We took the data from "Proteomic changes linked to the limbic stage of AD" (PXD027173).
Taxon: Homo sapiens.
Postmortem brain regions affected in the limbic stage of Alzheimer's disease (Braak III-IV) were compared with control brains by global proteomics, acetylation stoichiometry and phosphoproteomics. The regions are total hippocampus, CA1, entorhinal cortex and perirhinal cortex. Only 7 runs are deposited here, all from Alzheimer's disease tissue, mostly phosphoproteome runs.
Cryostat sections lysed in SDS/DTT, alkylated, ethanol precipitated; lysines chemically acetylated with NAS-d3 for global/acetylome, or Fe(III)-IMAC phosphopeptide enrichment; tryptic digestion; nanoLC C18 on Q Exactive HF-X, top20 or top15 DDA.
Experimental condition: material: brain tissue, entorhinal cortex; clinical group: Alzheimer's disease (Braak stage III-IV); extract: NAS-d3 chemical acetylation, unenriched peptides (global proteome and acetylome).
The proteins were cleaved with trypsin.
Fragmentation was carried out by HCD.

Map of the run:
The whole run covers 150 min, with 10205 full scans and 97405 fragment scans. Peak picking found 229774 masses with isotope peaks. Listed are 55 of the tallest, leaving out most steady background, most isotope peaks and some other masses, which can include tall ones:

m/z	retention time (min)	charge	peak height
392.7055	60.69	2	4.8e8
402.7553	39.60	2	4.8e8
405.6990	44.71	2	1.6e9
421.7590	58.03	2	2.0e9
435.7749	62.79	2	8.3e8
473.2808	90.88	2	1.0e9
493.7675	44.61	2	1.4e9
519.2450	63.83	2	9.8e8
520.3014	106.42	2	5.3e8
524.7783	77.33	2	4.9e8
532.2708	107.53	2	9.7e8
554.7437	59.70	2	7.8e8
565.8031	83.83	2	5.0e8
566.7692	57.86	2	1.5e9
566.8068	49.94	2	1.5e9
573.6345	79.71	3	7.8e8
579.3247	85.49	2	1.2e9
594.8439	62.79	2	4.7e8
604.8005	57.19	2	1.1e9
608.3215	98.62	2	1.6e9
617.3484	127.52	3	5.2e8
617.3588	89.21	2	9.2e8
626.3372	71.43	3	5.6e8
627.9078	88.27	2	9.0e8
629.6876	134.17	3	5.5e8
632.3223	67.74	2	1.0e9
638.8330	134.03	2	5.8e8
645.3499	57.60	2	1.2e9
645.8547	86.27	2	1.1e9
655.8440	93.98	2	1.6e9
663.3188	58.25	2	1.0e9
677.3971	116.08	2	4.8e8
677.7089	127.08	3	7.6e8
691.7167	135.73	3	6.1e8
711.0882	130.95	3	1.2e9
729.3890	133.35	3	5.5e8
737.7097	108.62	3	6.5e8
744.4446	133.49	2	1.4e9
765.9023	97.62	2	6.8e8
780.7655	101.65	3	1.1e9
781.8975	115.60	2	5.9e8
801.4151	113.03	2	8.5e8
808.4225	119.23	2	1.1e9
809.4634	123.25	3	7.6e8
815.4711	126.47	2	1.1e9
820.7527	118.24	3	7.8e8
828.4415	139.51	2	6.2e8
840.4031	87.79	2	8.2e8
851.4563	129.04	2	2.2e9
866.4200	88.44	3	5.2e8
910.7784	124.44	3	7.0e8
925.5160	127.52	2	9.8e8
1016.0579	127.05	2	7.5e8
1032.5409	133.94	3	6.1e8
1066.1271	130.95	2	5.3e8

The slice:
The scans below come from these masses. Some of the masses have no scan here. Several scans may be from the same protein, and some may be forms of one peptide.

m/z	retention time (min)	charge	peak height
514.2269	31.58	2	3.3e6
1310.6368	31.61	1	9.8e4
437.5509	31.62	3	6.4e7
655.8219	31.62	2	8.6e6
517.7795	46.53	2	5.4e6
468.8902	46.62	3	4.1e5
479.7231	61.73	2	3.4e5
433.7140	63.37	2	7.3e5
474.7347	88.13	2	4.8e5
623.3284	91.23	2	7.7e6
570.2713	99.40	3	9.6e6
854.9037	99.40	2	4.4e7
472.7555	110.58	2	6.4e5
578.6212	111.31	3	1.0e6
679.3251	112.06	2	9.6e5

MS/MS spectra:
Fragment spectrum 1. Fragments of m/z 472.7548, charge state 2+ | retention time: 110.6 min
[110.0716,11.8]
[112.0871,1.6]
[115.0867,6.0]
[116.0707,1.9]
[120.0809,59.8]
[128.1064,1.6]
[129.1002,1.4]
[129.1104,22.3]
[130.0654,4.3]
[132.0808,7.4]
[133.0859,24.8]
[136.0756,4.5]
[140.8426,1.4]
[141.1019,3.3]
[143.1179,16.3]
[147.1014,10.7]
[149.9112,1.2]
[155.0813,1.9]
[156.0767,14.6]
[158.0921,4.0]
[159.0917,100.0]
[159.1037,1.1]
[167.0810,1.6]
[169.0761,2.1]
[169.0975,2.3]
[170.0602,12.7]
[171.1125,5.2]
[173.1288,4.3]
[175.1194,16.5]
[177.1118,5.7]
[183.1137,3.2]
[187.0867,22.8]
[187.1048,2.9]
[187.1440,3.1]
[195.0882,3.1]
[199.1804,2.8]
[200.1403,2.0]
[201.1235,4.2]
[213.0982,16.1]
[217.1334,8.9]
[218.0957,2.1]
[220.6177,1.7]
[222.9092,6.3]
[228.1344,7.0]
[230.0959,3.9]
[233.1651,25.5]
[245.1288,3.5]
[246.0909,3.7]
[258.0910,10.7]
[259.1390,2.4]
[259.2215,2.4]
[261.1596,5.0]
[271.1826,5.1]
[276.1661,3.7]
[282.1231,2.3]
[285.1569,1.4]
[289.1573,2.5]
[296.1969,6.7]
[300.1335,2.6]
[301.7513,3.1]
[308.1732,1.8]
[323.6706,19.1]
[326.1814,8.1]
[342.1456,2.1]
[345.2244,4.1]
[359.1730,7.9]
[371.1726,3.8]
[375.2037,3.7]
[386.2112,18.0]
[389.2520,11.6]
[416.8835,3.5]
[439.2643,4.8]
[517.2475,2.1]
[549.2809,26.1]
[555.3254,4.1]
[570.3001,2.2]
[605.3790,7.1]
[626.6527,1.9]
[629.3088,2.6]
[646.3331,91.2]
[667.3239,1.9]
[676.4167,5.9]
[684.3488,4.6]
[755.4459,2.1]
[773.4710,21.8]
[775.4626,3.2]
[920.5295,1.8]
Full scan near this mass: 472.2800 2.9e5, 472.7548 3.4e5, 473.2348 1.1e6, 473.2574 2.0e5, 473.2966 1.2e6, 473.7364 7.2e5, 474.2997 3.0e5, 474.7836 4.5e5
Hits: {"FINMLLGH": 0.90}
Protein: Exportin-T (XPOT, O43592)
Labelled peaks: [(156.0767, "y1"), (213.0982, "y2"), (326.1814, "y3"), (439.2643, "y4"), (684.3488, "y6"), (261.1596, "b2"), (375.2037, "b3"), (195.0882, "y2-H2O"), (308.1732, "y3-H2O"), (667.3239, "y6-NH3"), (233.1651, "a2"), (359.1730, "int INM"), (110.0716, "H immonium"), (120.0809, "F immonium")]

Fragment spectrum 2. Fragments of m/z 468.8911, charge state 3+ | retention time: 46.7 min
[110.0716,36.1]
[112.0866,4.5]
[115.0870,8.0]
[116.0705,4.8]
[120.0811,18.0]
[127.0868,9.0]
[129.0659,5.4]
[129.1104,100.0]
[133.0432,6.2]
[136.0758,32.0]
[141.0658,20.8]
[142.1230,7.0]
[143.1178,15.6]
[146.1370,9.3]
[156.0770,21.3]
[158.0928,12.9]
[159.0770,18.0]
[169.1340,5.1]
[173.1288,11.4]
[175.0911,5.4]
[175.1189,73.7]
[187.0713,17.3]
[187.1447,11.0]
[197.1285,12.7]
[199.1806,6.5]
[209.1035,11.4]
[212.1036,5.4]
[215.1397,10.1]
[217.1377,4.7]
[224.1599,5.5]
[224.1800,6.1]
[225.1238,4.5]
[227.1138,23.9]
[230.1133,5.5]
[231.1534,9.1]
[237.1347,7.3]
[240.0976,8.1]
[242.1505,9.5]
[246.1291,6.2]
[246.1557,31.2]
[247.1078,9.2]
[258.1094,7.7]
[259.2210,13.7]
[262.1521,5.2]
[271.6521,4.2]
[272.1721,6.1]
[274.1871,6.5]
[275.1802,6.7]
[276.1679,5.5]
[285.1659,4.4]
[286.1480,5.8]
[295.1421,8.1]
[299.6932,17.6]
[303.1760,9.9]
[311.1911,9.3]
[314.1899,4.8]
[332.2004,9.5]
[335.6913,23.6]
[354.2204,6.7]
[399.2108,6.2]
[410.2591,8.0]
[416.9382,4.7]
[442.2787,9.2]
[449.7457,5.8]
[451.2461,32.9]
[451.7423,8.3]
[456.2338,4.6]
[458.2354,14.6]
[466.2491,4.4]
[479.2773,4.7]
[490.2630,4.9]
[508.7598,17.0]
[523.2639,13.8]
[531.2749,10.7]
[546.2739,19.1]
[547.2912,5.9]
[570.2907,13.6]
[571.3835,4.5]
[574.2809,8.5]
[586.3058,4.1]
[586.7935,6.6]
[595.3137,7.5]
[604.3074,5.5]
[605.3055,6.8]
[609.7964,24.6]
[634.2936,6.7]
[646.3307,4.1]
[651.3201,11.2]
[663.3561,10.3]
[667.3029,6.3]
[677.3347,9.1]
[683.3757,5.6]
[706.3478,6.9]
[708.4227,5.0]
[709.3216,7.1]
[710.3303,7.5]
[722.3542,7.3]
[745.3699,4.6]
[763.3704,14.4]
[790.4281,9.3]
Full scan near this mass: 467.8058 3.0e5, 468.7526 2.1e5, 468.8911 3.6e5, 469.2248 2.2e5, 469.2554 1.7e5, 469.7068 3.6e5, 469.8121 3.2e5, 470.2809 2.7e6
Hits: {"ADAMDTSDRPGLR": 0.99}
Protein: 3',5'-cyclic-AMP phosphodiesterase 4A (PDE4A, P27815)
Labelled peaks: [(175.1189, "y1"), (442.2787, "y4"), (299.6932, "y5 2+"), (451.2461, "y8 2+"), (508.7598, "y9 2+"), (574.2809, "y10 2+"), (609.7964, "y11 2+"), (187.0713, "b2"), (258.1094, "b3"), (158.0928, "y1-NH3"), (240.0976, "b3-H2O"), (159.0770, "a2"), (230.1133, "a3"), (112.0866, "R-NH3 immonium")]

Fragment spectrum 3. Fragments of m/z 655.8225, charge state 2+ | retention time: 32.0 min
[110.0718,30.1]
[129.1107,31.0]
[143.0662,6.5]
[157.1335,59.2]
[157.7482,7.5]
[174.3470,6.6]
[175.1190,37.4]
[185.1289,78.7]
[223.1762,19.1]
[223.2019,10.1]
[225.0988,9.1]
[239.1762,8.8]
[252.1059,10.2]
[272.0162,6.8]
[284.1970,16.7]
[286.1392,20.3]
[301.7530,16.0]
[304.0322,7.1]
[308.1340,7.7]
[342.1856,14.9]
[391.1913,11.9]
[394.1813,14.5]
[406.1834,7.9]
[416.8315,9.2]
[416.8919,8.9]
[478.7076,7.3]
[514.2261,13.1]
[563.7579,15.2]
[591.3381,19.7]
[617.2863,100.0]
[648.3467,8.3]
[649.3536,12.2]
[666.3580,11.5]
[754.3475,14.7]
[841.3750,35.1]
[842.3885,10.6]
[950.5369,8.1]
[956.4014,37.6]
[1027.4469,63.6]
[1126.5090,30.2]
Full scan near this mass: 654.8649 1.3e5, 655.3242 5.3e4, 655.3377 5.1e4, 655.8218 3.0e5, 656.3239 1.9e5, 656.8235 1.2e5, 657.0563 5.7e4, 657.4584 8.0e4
Hits: {"ALVADSHPESER": 0.99}
Protein: Spectrin beta chain, non-erythrocytic 1 (SPTBN1, Q01082)
Labelled peaks: [(175.1190, "y1"), (391.1913, "y3"), (617.2863, "y5"), (754.3475, "y6"), (841.3750, "y7"), (956.4014, "y8"), (478.7076, "y8 2+"), (1027.4469, "y9"), (514.2261, "y9 2+"), (1126.5090, "y10"), (563.7579, "y10 2+"), (185.1289, "b2"), (284.1970, "b3"), (157.1335, "a2"), (225.0988, "int SH"), (286.1392, "int VAD"), (110.0718, "H immonium")]

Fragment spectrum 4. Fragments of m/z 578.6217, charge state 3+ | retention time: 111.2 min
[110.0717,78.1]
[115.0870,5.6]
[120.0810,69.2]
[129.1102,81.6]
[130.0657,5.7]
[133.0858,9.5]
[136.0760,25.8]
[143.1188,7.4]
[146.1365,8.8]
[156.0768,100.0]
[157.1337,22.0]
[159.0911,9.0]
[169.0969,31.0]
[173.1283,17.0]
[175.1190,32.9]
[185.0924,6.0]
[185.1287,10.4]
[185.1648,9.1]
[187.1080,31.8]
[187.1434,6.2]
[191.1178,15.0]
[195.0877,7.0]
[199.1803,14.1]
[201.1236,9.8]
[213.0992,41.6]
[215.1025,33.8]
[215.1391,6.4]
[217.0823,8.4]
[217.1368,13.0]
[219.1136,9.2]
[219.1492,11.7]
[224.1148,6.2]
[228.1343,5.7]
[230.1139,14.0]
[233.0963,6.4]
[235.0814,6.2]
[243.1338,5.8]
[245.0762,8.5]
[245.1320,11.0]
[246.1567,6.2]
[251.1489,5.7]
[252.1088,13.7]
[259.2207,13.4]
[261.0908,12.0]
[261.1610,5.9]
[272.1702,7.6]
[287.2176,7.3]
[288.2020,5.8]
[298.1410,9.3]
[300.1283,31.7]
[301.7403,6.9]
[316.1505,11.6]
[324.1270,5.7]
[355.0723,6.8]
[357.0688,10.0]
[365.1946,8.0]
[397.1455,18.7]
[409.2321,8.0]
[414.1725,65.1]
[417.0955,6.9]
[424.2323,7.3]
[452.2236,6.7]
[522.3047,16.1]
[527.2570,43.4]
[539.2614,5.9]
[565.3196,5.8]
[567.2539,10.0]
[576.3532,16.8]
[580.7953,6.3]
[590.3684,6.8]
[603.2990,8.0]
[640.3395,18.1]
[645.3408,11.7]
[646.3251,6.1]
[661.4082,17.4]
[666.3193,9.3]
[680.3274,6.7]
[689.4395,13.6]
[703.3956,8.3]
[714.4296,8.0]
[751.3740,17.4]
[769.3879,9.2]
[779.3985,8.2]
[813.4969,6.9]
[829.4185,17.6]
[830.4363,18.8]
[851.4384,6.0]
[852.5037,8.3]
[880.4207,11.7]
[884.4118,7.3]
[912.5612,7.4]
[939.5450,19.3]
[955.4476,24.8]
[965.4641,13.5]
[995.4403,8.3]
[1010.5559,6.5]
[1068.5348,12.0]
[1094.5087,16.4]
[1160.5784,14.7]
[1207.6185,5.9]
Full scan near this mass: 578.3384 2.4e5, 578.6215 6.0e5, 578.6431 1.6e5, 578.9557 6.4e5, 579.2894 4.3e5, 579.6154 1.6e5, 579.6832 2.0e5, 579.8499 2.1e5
Hits: {"VDTVNHLADELINSGH": 0.99}
Protein: Spectrin beta chain, non-erythrocytic 1 (SPTBN1, Q01082)
Labelled peaks: [(156.0768, "y1"), (213.0992, "y2"), (300.1283, "y3"), (414.1725, "y4"), (527.2570, "y5"), (640.3395, "y6"), (769.3879, "y7"), (884.4118, "y8"), (955.4476, "y9"), (1068.5348, "y10"), (603.2990, "y11 2+"), (215.1025, "b2"), (316.1505, "b3"), (666.3193, "b6"), (779.3985, "b7"), (965.4641, "b9"), (1094.5087, "b10"), (195.0877, "y2-H2O"), (397.1455, "y4-NH3"), (751.3740, "y7-H2O"), (298.1410, "b3-H2O"), (187.1080, "a2"), (365.1946, "int NHL"), (452.2236, "int TVNH"), (110.0717, "H immonium")]

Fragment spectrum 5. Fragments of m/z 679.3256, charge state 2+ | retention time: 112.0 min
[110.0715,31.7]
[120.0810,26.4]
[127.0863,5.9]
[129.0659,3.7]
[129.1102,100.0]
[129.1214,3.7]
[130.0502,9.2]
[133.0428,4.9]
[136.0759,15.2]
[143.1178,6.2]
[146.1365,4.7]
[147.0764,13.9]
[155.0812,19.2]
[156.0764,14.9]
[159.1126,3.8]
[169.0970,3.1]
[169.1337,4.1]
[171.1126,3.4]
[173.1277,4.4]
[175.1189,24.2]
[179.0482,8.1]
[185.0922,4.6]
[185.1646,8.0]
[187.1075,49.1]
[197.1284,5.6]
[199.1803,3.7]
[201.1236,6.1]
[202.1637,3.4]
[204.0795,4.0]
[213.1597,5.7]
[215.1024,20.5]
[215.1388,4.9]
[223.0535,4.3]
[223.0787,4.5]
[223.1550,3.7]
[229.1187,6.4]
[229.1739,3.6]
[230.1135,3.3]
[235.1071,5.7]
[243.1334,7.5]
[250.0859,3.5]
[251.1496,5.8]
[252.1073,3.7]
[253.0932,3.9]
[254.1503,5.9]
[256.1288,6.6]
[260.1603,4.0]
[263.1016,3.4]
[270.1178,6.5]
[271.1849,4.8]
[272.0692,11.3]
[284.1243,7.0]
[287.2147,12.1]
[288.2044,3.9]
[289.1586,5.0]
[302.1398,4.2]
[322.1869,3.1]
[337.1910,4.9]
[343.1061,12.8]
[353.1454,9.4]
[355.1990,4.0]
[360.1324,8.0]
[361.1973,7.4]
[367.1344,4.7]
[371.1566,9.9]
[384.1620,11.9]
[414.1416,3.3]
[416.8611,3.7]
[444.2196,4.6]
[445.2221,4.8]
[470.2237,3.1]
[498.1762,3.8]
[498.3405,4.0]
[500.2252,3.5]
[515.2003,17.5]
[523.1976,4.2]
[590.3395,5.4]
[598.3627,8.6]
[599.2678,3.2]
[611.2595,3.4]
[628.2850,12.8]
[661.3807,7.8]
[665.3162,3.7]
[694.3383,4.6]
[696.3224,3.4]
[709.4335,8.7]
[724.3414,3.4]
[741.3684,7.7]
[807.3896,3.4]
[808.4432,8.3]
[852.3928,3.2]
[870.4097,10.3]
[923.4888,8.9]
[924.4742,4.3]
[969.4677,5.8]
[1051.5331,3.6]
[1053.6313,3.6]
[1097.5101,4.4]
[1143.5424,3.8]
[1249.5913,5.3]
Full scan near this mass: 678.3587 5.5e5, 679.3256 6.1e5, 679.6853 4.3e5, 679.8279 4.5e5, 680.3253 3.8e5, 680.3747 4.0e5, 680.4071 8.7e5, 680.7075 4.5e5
Hits: {"DVSSVELLMNNH": 0.99}
Protein: Spectrin beta chain, non-erythrocytic 1 (SPTBN1, Q01082)
Labelled peaks: [(156.0764, "y1"), (270.1178, "y2"), (384.1620, "y3"), (515.2003, "y4"), (628.2850, "y5"), (741.3684, "y6"), (870.4097, "y7"), (969.4677, "y8"), (1143.5424, "y10"), (215.1024, "b2"), (252.1073, "y2-H2O"), (253.0932, "y2-NH3"), (367.1344, "y3-NH3"), (498.1762, "y4-NH3"), (611.2595, "y5-NH3"), (724.3414, "y6-NH3"), (852.3928, "y7-H2O"), (284.1243, "b3-H2O"), (371.1566, "b4-H2O"), (470.2237, "b5-H2O"), (599.2678, "b6-H2O"), (187.1075, "a2"), (360.1324, "int MNN"), (110.0715, "H immonium")]

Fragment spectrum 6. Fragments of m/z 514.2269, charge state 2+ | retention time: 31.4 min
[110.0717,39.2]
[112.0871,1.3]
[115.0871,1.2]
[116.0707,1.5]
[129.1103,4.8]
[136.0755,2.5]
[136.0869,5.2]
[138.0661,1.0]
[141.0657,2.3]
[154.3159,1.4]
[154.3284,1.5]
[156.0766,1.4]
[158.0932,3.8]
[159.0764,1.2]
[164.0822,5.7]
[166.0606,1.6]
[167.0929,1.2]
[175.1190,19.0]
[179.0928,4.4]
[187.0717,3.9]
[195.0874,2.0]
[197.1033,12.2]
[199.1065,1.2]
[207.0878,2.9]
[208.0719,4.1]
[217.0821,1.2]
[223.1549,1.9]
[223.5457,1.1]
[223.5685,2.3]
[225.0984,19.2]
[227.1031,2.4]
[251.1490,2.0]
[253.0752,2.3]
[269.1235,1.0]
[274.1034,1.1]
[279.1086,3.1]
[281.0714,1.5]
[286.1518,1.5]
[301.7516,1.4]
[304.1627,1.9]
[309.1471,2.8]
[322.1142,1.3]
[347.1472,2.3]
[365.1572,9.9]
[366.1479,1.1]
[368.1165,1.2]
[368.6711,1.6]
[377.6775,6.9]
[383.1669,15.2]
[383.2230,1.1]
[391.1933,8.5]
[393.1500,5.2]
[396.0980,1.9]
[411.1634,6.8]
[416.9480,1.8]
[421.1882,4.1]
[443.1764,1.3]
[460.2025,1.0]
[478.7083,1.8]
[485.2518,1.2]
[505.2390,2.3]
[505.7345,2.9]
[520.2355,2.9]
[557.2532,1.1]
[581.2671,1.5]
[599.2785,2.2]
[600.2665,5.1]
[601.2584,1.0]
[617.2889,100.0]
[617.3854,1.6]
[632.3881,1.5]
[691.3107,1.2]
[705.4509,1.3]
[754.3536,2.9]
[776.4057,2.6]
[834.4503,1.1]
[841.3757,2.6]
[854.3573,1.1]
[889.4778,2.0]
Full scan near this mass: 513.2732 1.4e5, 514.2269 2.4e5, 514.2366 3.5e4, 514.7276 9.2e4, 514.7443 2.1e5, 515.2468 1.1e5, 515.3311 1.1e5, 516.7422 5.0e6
Relative to scan 3, the neutral mass is about 283.19 Da lighter. The peaks in common include scan 3's y1, y3, y5, y6, y7 and y8 2+.
Hits: {"ADSHPESER": 0.99}
Protein: Spectrin beta chain, non-erythrocytic 1 (SPTBN1, Q01082)
Labelled peaks: [(175.1190, "y1"), (304.1627, "y2"), (391.1933, "y3"), (520.2355, "y4"), (617.2889, "y5"), (309.1471, "y5 2+"), (754.3536, "y6"), (377.6775, "y6 2+"), (841.3757, "y7"), (421.1882, "y7 2+"), (478.7083, "y8 2+"), (187.0717, "b2"), (274.1034, "b3"), (411.1634, "b4"), (158.0932, "y1-NH3"), (286.1518, "y2-H2O"), (599.2785, "y5-H2O"), (600.2665, "y5-NH3"), (368.6711, "y6-H2O 2+"), (393.1500, "b4-H2O"), (159.0764, "a2"), (383.1669, "a4"), (197.1033, "int SH-CO"), (199.1065, "int PE-CO"), (207.0878, "int SH-H2O"), (217.0821, "int ES"), (225.0984, "int SH"), (227.1031, "int PE"), (443.1764, "int PESE"), (110.0717, "H immonium"), (112.0871, "R-NH3 immonium")]

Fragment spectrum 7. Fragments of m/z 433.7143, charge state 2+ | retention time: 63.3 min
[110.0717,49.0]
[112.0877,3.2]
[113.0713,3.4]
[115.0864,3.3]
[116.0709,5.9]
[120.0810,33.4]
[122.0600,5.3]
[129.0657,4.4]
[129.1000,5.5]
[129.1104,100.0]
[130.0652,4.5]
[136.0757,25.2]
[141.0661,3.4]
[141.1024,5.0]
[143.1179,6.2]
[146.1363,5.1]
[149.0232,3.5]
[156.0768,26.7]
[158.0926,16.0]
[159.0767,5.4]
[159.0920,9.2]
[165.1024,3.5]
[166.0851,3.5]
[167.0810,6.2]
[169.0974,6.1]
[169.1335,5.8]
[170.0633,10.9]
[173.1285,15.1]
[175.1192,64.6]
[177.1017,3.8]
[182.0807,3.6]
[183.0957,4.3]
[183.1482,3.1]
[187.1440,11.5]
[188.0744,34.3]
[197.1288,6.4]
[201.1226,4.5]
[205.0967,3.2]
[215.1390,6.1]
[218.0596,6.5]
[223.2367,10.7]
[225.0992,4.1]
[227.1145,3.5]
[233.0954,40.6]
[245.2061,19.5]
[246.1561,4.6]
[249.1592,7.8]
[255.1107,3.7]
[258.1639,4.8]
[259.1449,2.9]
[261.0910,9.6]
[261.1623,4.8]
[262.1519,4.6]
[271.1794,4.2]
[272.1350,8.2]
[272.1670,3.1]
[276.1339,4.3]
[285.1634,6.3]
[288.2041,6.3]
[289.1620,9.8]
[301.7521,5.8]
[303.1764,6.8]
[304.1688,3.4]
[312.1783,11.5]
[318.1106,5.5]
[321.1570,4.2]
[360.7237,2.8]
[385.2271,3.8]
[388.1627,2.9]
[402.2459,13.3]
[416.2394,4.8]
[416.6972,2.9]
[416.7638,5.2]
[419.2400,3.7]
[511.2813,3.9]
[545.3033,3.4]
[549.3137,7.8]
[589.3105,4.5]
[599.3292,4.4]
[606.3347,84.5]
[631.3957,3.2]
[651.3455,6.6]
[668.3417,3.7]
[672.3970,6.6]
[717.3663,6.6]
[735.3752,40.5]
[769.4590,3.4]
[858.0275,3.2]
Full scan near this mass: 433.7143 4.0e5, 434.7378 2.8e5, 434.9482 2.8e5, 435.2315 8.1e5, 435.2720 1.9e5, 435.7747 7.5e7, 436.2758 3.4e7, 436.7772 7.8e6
Hits: {"MEGFLNR": 0.99}
Protein: Spectrin beta chain, non-erythrocytic 1 (SPTBN1, Q01082)
Labelled peaks: [(175.1192, "y1"), (289.1620, "y2"), (402.2459, "y3"), (549.3137, "y4"), (606.3347, "y5"), (735.3752, "y6"), (261.0910, "b2"), (318.1106, "b3"), (158.0926, "y1-NH3"), (272.1350, "y2-NH3"), (589.3105, "y5-NH3"), (717.3663, "y6-H2O"), (233.0954, "a2"), (112.0877, "R-NH3 immonium"), (120.0810, "F immonium")]

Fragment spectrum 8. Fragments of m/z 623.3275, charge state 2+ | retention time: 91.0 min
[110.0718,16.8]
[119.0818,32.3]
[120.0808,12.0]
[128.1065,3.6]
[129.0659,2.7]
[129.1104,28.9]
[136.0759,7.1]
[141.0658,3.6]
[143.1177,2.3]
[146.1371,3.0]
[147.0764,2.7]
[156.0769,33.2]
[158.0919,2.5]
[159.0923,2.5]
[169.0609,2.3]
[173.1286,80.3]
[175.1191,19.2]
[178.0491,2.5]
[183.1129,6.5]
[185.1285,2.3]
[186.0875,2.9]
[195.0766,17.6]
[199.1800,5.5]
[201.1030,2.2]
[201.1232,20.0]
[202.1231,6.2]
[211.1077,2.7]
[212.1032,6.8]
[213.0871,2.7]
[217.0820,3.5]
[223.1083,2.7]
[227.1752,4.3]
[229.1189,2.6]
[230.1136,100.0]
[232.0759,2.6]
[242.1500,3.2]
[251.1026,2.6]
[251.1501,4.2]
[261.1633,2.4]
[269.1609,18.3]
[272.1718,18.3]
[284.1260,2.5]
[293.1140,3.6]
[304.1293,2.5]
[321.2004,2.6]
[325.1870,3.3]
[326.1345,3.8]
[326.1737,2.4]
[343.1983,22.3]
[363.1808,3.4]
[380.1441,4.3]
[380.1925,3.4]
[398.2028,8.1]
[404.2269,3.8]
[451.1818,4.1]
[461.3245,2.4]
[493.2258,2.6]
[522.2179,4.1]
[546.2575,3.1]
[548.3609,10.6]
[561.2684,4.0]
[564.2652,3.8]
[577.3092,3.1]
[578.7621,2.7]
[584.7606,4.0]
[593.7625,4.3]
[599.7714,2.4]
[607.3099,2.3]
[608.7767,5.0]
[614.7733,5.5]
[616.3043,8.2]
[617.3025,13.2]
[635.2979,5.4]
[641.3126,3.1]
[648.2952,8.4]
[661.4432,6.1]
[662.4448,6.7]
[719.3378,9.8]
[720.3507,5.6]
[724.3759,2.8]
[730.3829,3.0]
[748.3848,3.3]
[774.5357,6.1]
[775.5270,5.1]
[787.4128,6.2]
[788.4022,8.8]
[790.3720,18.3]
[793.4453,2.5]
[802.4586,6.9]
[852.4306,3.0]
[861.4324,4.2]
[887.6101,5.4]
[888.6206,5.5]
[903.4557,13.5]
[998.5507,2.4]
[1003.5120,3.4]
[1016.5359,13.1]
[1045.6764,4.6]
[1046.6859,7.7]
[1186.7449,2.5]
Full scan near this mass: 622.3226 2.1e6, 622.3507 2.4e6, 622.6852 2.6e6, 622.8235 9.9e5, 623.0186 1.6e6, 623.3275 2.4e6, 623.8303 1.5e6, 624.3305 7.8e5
Hits: {"TQILAASYELH": 0.99}
Protein: Spectrin beta chain, non-erythrocytic 1 (SPTBN1, Q01082)
Labelled peaks: [(156.0769, "y1"), (269.1609, "y2"), (398.2028, "y3"), (561.2684, "y4"), (648.2952, "y5"), (719.3378, "y6"), (790.3720, "y7"), (903.4557, "y8"), (1016.5359, "y9"), (230.1136, "b2"), (343.1983, "b3"), (251.1501, "y2-H2O"), (380.1925, "y3-H2O"), (212.1032, "b2-H2O"), (213.0871, "b2-NH3"), (325.1870, "b3-H2O"), (326.1737, "b3-NH3"), (380.1441, "int SYE"), (451.1818, "int ASYE"), (493.2258, "int SYEL"), (110.0718, "H immonium"), (136.0759, "Y immonium")]

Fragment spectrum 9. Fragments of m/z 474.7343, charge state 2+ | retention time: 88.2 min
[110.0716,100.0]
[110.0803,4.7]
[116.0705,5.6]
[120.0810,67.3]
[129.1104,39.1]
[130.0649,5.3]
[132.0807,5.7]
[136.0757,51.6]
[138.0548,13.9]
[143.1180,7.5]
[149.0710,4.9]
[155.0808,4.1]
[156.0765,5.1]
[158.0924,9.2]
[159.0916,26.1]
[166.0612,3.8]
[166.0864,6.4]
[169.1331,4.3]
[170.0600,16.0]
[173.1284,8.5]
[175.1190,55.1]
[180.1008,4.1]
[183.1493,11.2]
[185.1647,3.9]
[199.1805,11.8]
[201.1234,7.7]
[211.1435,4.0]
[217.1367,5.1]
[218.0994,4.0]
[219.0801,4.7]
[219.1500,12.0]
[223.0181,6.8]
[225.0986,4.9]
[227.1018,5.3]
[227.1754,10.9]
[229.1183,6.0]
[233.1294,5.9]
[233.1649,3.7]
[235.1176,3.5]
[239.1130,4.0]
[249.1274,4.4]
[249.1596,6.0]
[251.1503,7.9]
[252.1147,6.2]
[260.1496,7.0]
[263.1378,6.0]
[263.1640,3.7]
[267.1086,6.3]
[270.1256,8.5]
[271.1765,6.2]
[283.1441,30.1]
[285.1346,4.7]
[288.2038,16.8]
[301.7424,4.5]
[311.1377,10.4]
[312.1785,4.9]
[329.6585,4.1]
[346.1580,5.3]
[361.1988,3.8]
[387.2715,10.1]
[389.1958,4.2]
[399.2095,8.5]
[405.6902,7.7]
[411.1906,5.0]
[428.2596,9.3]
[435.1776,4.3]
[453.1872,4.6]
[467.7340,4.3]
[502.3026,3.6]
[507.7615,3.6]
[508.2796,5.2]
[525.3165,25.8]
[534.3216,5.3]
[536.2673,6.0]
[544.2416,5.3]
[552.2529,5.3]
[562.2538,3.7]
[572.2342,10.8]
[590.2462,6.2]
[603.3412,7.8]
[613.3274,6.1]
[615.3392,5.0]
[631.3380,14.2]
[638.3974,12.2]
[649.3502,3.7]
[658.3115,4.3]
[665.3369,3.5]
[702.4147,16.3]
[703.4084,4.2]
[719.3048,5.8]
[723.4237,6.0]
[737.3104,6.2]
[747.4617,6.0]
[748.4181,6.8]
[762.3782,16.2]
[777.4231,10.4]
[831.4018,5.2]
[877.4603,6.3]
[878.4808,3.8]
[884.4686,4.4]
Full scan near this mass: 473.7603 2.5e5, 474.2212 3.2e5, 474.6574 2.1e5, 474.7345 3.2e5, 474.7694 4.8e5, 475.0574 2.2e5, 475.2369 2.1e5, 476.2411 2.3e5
Hits: {"WMEDVIR": 0.99}
Protein: Spectrin beta chain, non-erythrocytic 1 (SPTBN1, Q01082)
Labelled peaks: [(175.1190, "y1"), (288.2038, "y2"), (387.2715, "y3"), (502.3026, "y4"), (631.3380, "y5"), (762.3782, "y6"), (158.0924, "y1-NH3"), (271.1765, "y2-NH3"), (613.3274, "y5-H2O"), (159.0916, "W immonium")]

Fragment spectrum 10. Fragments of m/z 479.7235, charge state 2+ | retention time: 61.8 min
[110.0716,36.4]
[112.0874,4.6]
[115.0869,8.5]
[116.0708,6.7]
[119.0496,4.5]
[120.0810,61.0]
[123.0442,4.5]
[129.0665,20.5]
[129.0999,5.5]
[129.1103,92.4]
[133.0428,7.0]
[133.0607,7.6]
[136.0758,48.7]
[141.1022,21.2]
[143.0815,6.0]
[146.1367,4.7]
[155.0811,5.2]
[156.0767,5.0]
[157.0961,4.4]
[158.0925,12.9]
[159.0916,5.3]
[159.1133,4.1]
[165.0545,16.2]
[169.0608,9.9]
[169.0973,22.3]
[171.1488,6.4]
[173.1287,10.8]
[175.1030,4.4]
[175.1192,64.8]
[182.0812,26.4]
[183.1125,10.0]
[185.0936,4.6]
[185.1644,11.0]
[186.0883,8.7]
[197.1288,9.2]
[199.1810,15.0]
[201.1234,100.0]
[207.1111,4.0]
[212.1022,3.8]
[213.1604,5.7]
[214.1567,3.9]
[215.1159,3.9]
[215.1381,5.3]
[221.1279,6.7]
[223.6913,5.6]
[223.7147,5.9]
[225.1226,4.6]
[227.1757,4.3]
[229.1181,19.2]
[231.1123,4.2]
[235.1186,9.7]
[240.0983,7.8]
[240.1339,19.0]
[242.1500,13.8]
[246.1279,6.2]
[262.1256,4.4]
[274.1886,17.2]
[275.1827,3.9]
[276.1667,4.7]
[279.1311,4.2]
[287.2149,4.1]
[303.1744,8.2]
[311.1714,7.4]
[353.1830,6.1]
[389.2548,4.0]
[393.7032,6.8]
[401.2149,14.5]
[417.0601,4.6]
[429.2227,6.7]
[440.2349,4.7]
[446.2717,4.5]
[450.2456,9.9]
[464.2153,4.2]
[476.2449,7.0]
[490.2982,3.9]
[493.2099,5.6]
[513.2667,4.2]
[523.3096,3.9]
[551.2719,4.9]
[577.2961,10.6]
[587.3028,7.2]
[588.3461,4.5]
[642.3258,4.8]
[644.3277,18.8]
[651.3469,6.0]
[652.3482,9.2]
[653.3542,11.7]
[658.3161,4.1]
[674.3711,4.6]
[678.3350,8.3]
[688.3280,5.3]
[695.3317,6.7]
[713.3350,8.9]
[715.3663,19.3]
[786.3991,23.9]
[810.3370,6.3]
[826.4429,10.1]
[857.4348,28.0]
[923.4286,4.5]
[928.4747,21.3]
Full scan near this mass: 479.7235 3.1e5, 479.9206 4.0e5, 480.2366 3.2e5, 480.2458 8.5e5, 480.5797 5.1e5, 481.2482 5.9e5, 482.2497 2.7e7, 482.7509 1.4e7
Hits: none found
A peptide near this m/z would explain some peaks: DLGQPAAAAGHFQR, charge 3, m/z 480.25; its peaks: y1 175.1192, b2 229.1181, y3 450.2456, y4 587.3028, y5 644.3277, y6 715.3663, y7 786.3991, y8 857.4348, y9 928.4747

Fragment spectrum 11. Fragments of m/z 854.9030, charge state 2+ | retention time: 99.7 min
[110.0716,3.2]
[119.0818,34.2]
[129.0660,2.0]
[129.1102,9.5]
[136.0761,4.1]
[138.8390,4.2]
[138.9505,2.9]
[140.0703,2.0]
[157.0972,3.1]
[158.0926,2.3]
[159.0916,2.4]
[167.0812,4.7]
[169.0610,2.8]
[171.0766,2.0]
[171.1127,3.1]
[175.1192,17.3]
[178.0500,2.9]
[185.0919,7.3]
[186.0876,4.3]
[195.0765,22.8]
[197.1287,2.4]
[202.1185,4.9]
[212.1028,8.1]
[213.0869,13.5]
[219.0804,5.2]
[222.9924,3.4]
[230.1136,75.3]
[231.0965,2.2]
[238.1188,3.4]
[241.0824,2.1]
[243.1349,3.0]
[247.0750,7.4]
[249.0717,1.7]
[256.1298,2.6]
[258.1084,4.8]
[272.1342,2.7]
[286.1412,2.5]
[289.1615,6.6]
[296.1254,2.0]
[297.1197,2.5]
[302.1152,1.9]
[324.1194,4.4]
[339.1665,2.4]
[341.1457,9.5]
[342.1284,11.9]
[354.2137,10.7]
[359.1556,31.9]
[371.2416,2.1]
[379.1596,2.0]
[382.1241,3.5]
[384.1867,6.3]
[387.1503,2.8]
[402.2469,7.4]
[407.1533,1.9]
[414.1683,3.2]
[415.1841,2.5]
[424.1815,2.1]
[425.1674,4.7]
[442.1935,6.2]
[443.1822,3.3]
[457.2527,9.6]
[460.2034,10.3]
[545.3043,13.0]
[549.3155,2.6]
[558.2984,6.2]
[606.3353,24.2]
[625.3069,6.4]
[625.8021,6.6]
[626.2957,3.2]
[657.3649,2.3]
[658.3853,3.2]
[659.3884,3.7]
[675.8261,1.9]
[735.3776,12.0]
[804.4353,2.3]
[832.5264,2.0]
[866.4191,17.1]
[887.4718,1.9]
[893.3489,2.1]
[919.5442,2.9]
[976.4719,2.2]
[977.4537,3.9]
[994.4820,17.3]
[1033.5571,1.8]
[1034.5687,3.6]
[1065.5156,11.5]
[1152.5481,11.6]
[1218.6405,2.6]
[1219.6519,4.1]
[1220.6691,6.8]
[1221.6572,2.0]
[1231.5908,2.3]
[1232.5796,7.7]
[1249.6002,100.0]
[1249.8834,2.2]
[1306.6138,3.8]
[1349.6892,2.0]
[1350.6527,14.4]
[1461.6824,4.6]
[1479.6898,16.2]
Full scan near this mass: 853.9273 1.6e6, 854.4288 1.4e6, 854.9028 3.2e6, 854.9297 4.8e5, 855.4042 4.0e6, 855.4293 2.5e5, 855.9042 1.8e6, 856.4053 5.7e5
Compared with scan 7, the neutral mass is about 842.38 Da heavier. The peaks in common include that scan's y1, y2, y3, y4, y5 and y6.
Hits: {"TQETPSAQMEGFLNR": 0.99}
Protein: Spectrin beta chain, non-erythrocytic 1 (SPTBN1, Q01082)
Labelled peaks: [(175.1192, "y1"), (289.1615, "y2"), (402.2469, "y3"), (549.3155, "y4"), (606.3353, "y5"), (735.3776, "y6"), (866.4191, "y7"), (994.4820, "y8"), (1065.5156, "y9"), (1152.5481, "y10"), (1249.6002, "y11"), (625.3069, "y11 2+"), (1350.6527, "y12"), (675.8261, "y12 2+"), (1479.6898, "y13"), (230.1136, "b2"), (359.1556, "b3"), (460.2034, "b4"), (158.0926, "y1-NH3"), (272.1342, "y2-NH3"), (976.4719, "y8-H2O"), (977.4537, "y8-NH3"), (1231.5908, "y11-H2O"), (1232.5796, "y11-NH3"), (1461.6824, "y13-H2O"), (212.1028, "b2-H2O"), (213.0869, "b2-NH3"), (341.1457, "b3-H2O"), (342.1284, "b3-NH3"), (442.1935, "b4-H2O"), (443.1822, "b4-NH3"), (202.1185, "a2"), (157.0972, "int PS-CO"), (167.0812, "int PS-H2O"), (185.0919, "int PS"), (231.0965, "int ET"), (238.1188, "int PSA-H2O"), (256.1298, "int PSA"), (258.1084, "int QE"), (286.1412, "int TPS"), (384.1867, "int PSAQ"), (415.1841, "int ETPS")]

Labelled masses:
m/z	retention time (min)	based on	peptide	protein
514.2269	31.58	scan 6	ADSHPESER	SPTBN1
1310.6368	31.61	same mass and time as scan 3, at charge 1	ALVADSHPESER	SPTBN1
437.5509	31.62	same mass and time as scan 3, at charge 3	ALVADSHPESER	SPTBN1
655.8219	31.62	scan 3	ALVADSHPESER	SPTBN1
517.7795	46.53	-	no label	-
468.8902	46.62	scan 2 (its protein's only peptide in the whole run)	ADAMDTSDRPGLR	PDE4A (rests on one peptide)
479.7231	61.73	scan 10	no label	-
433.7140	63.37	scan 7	MEGFLNR	SPTBN1
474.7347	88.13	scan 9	WMEDVIR	SPTBN1
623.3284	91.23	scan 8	TQILAASYELH	SPTBN1
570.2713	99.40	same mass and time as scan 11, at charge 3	TQETPSAQMEGFLNR	SPTBN1
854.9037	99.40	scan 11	TQETPSAQMEGFLNR	SPTBN1
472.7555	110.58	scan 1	FINMLLGH	XPOT
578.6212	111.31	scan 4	VDTVNHLADELINSGH	SPTBN1
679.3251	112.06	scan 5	DVSSVELLMNNH	SPTBN1

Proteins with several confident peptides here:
- Scans 3, 4, 5, 6, 7, 8, 9 and 11: 8 peptides of Spectrin beta chain, non-erythrocytic 1 (SPTBN1, Q01082). These scans cover residues 1657-1668, 1755-1770, 1798-1808, 1926-1932, 1942-1953 and 2192-2206 of its 2364 residues.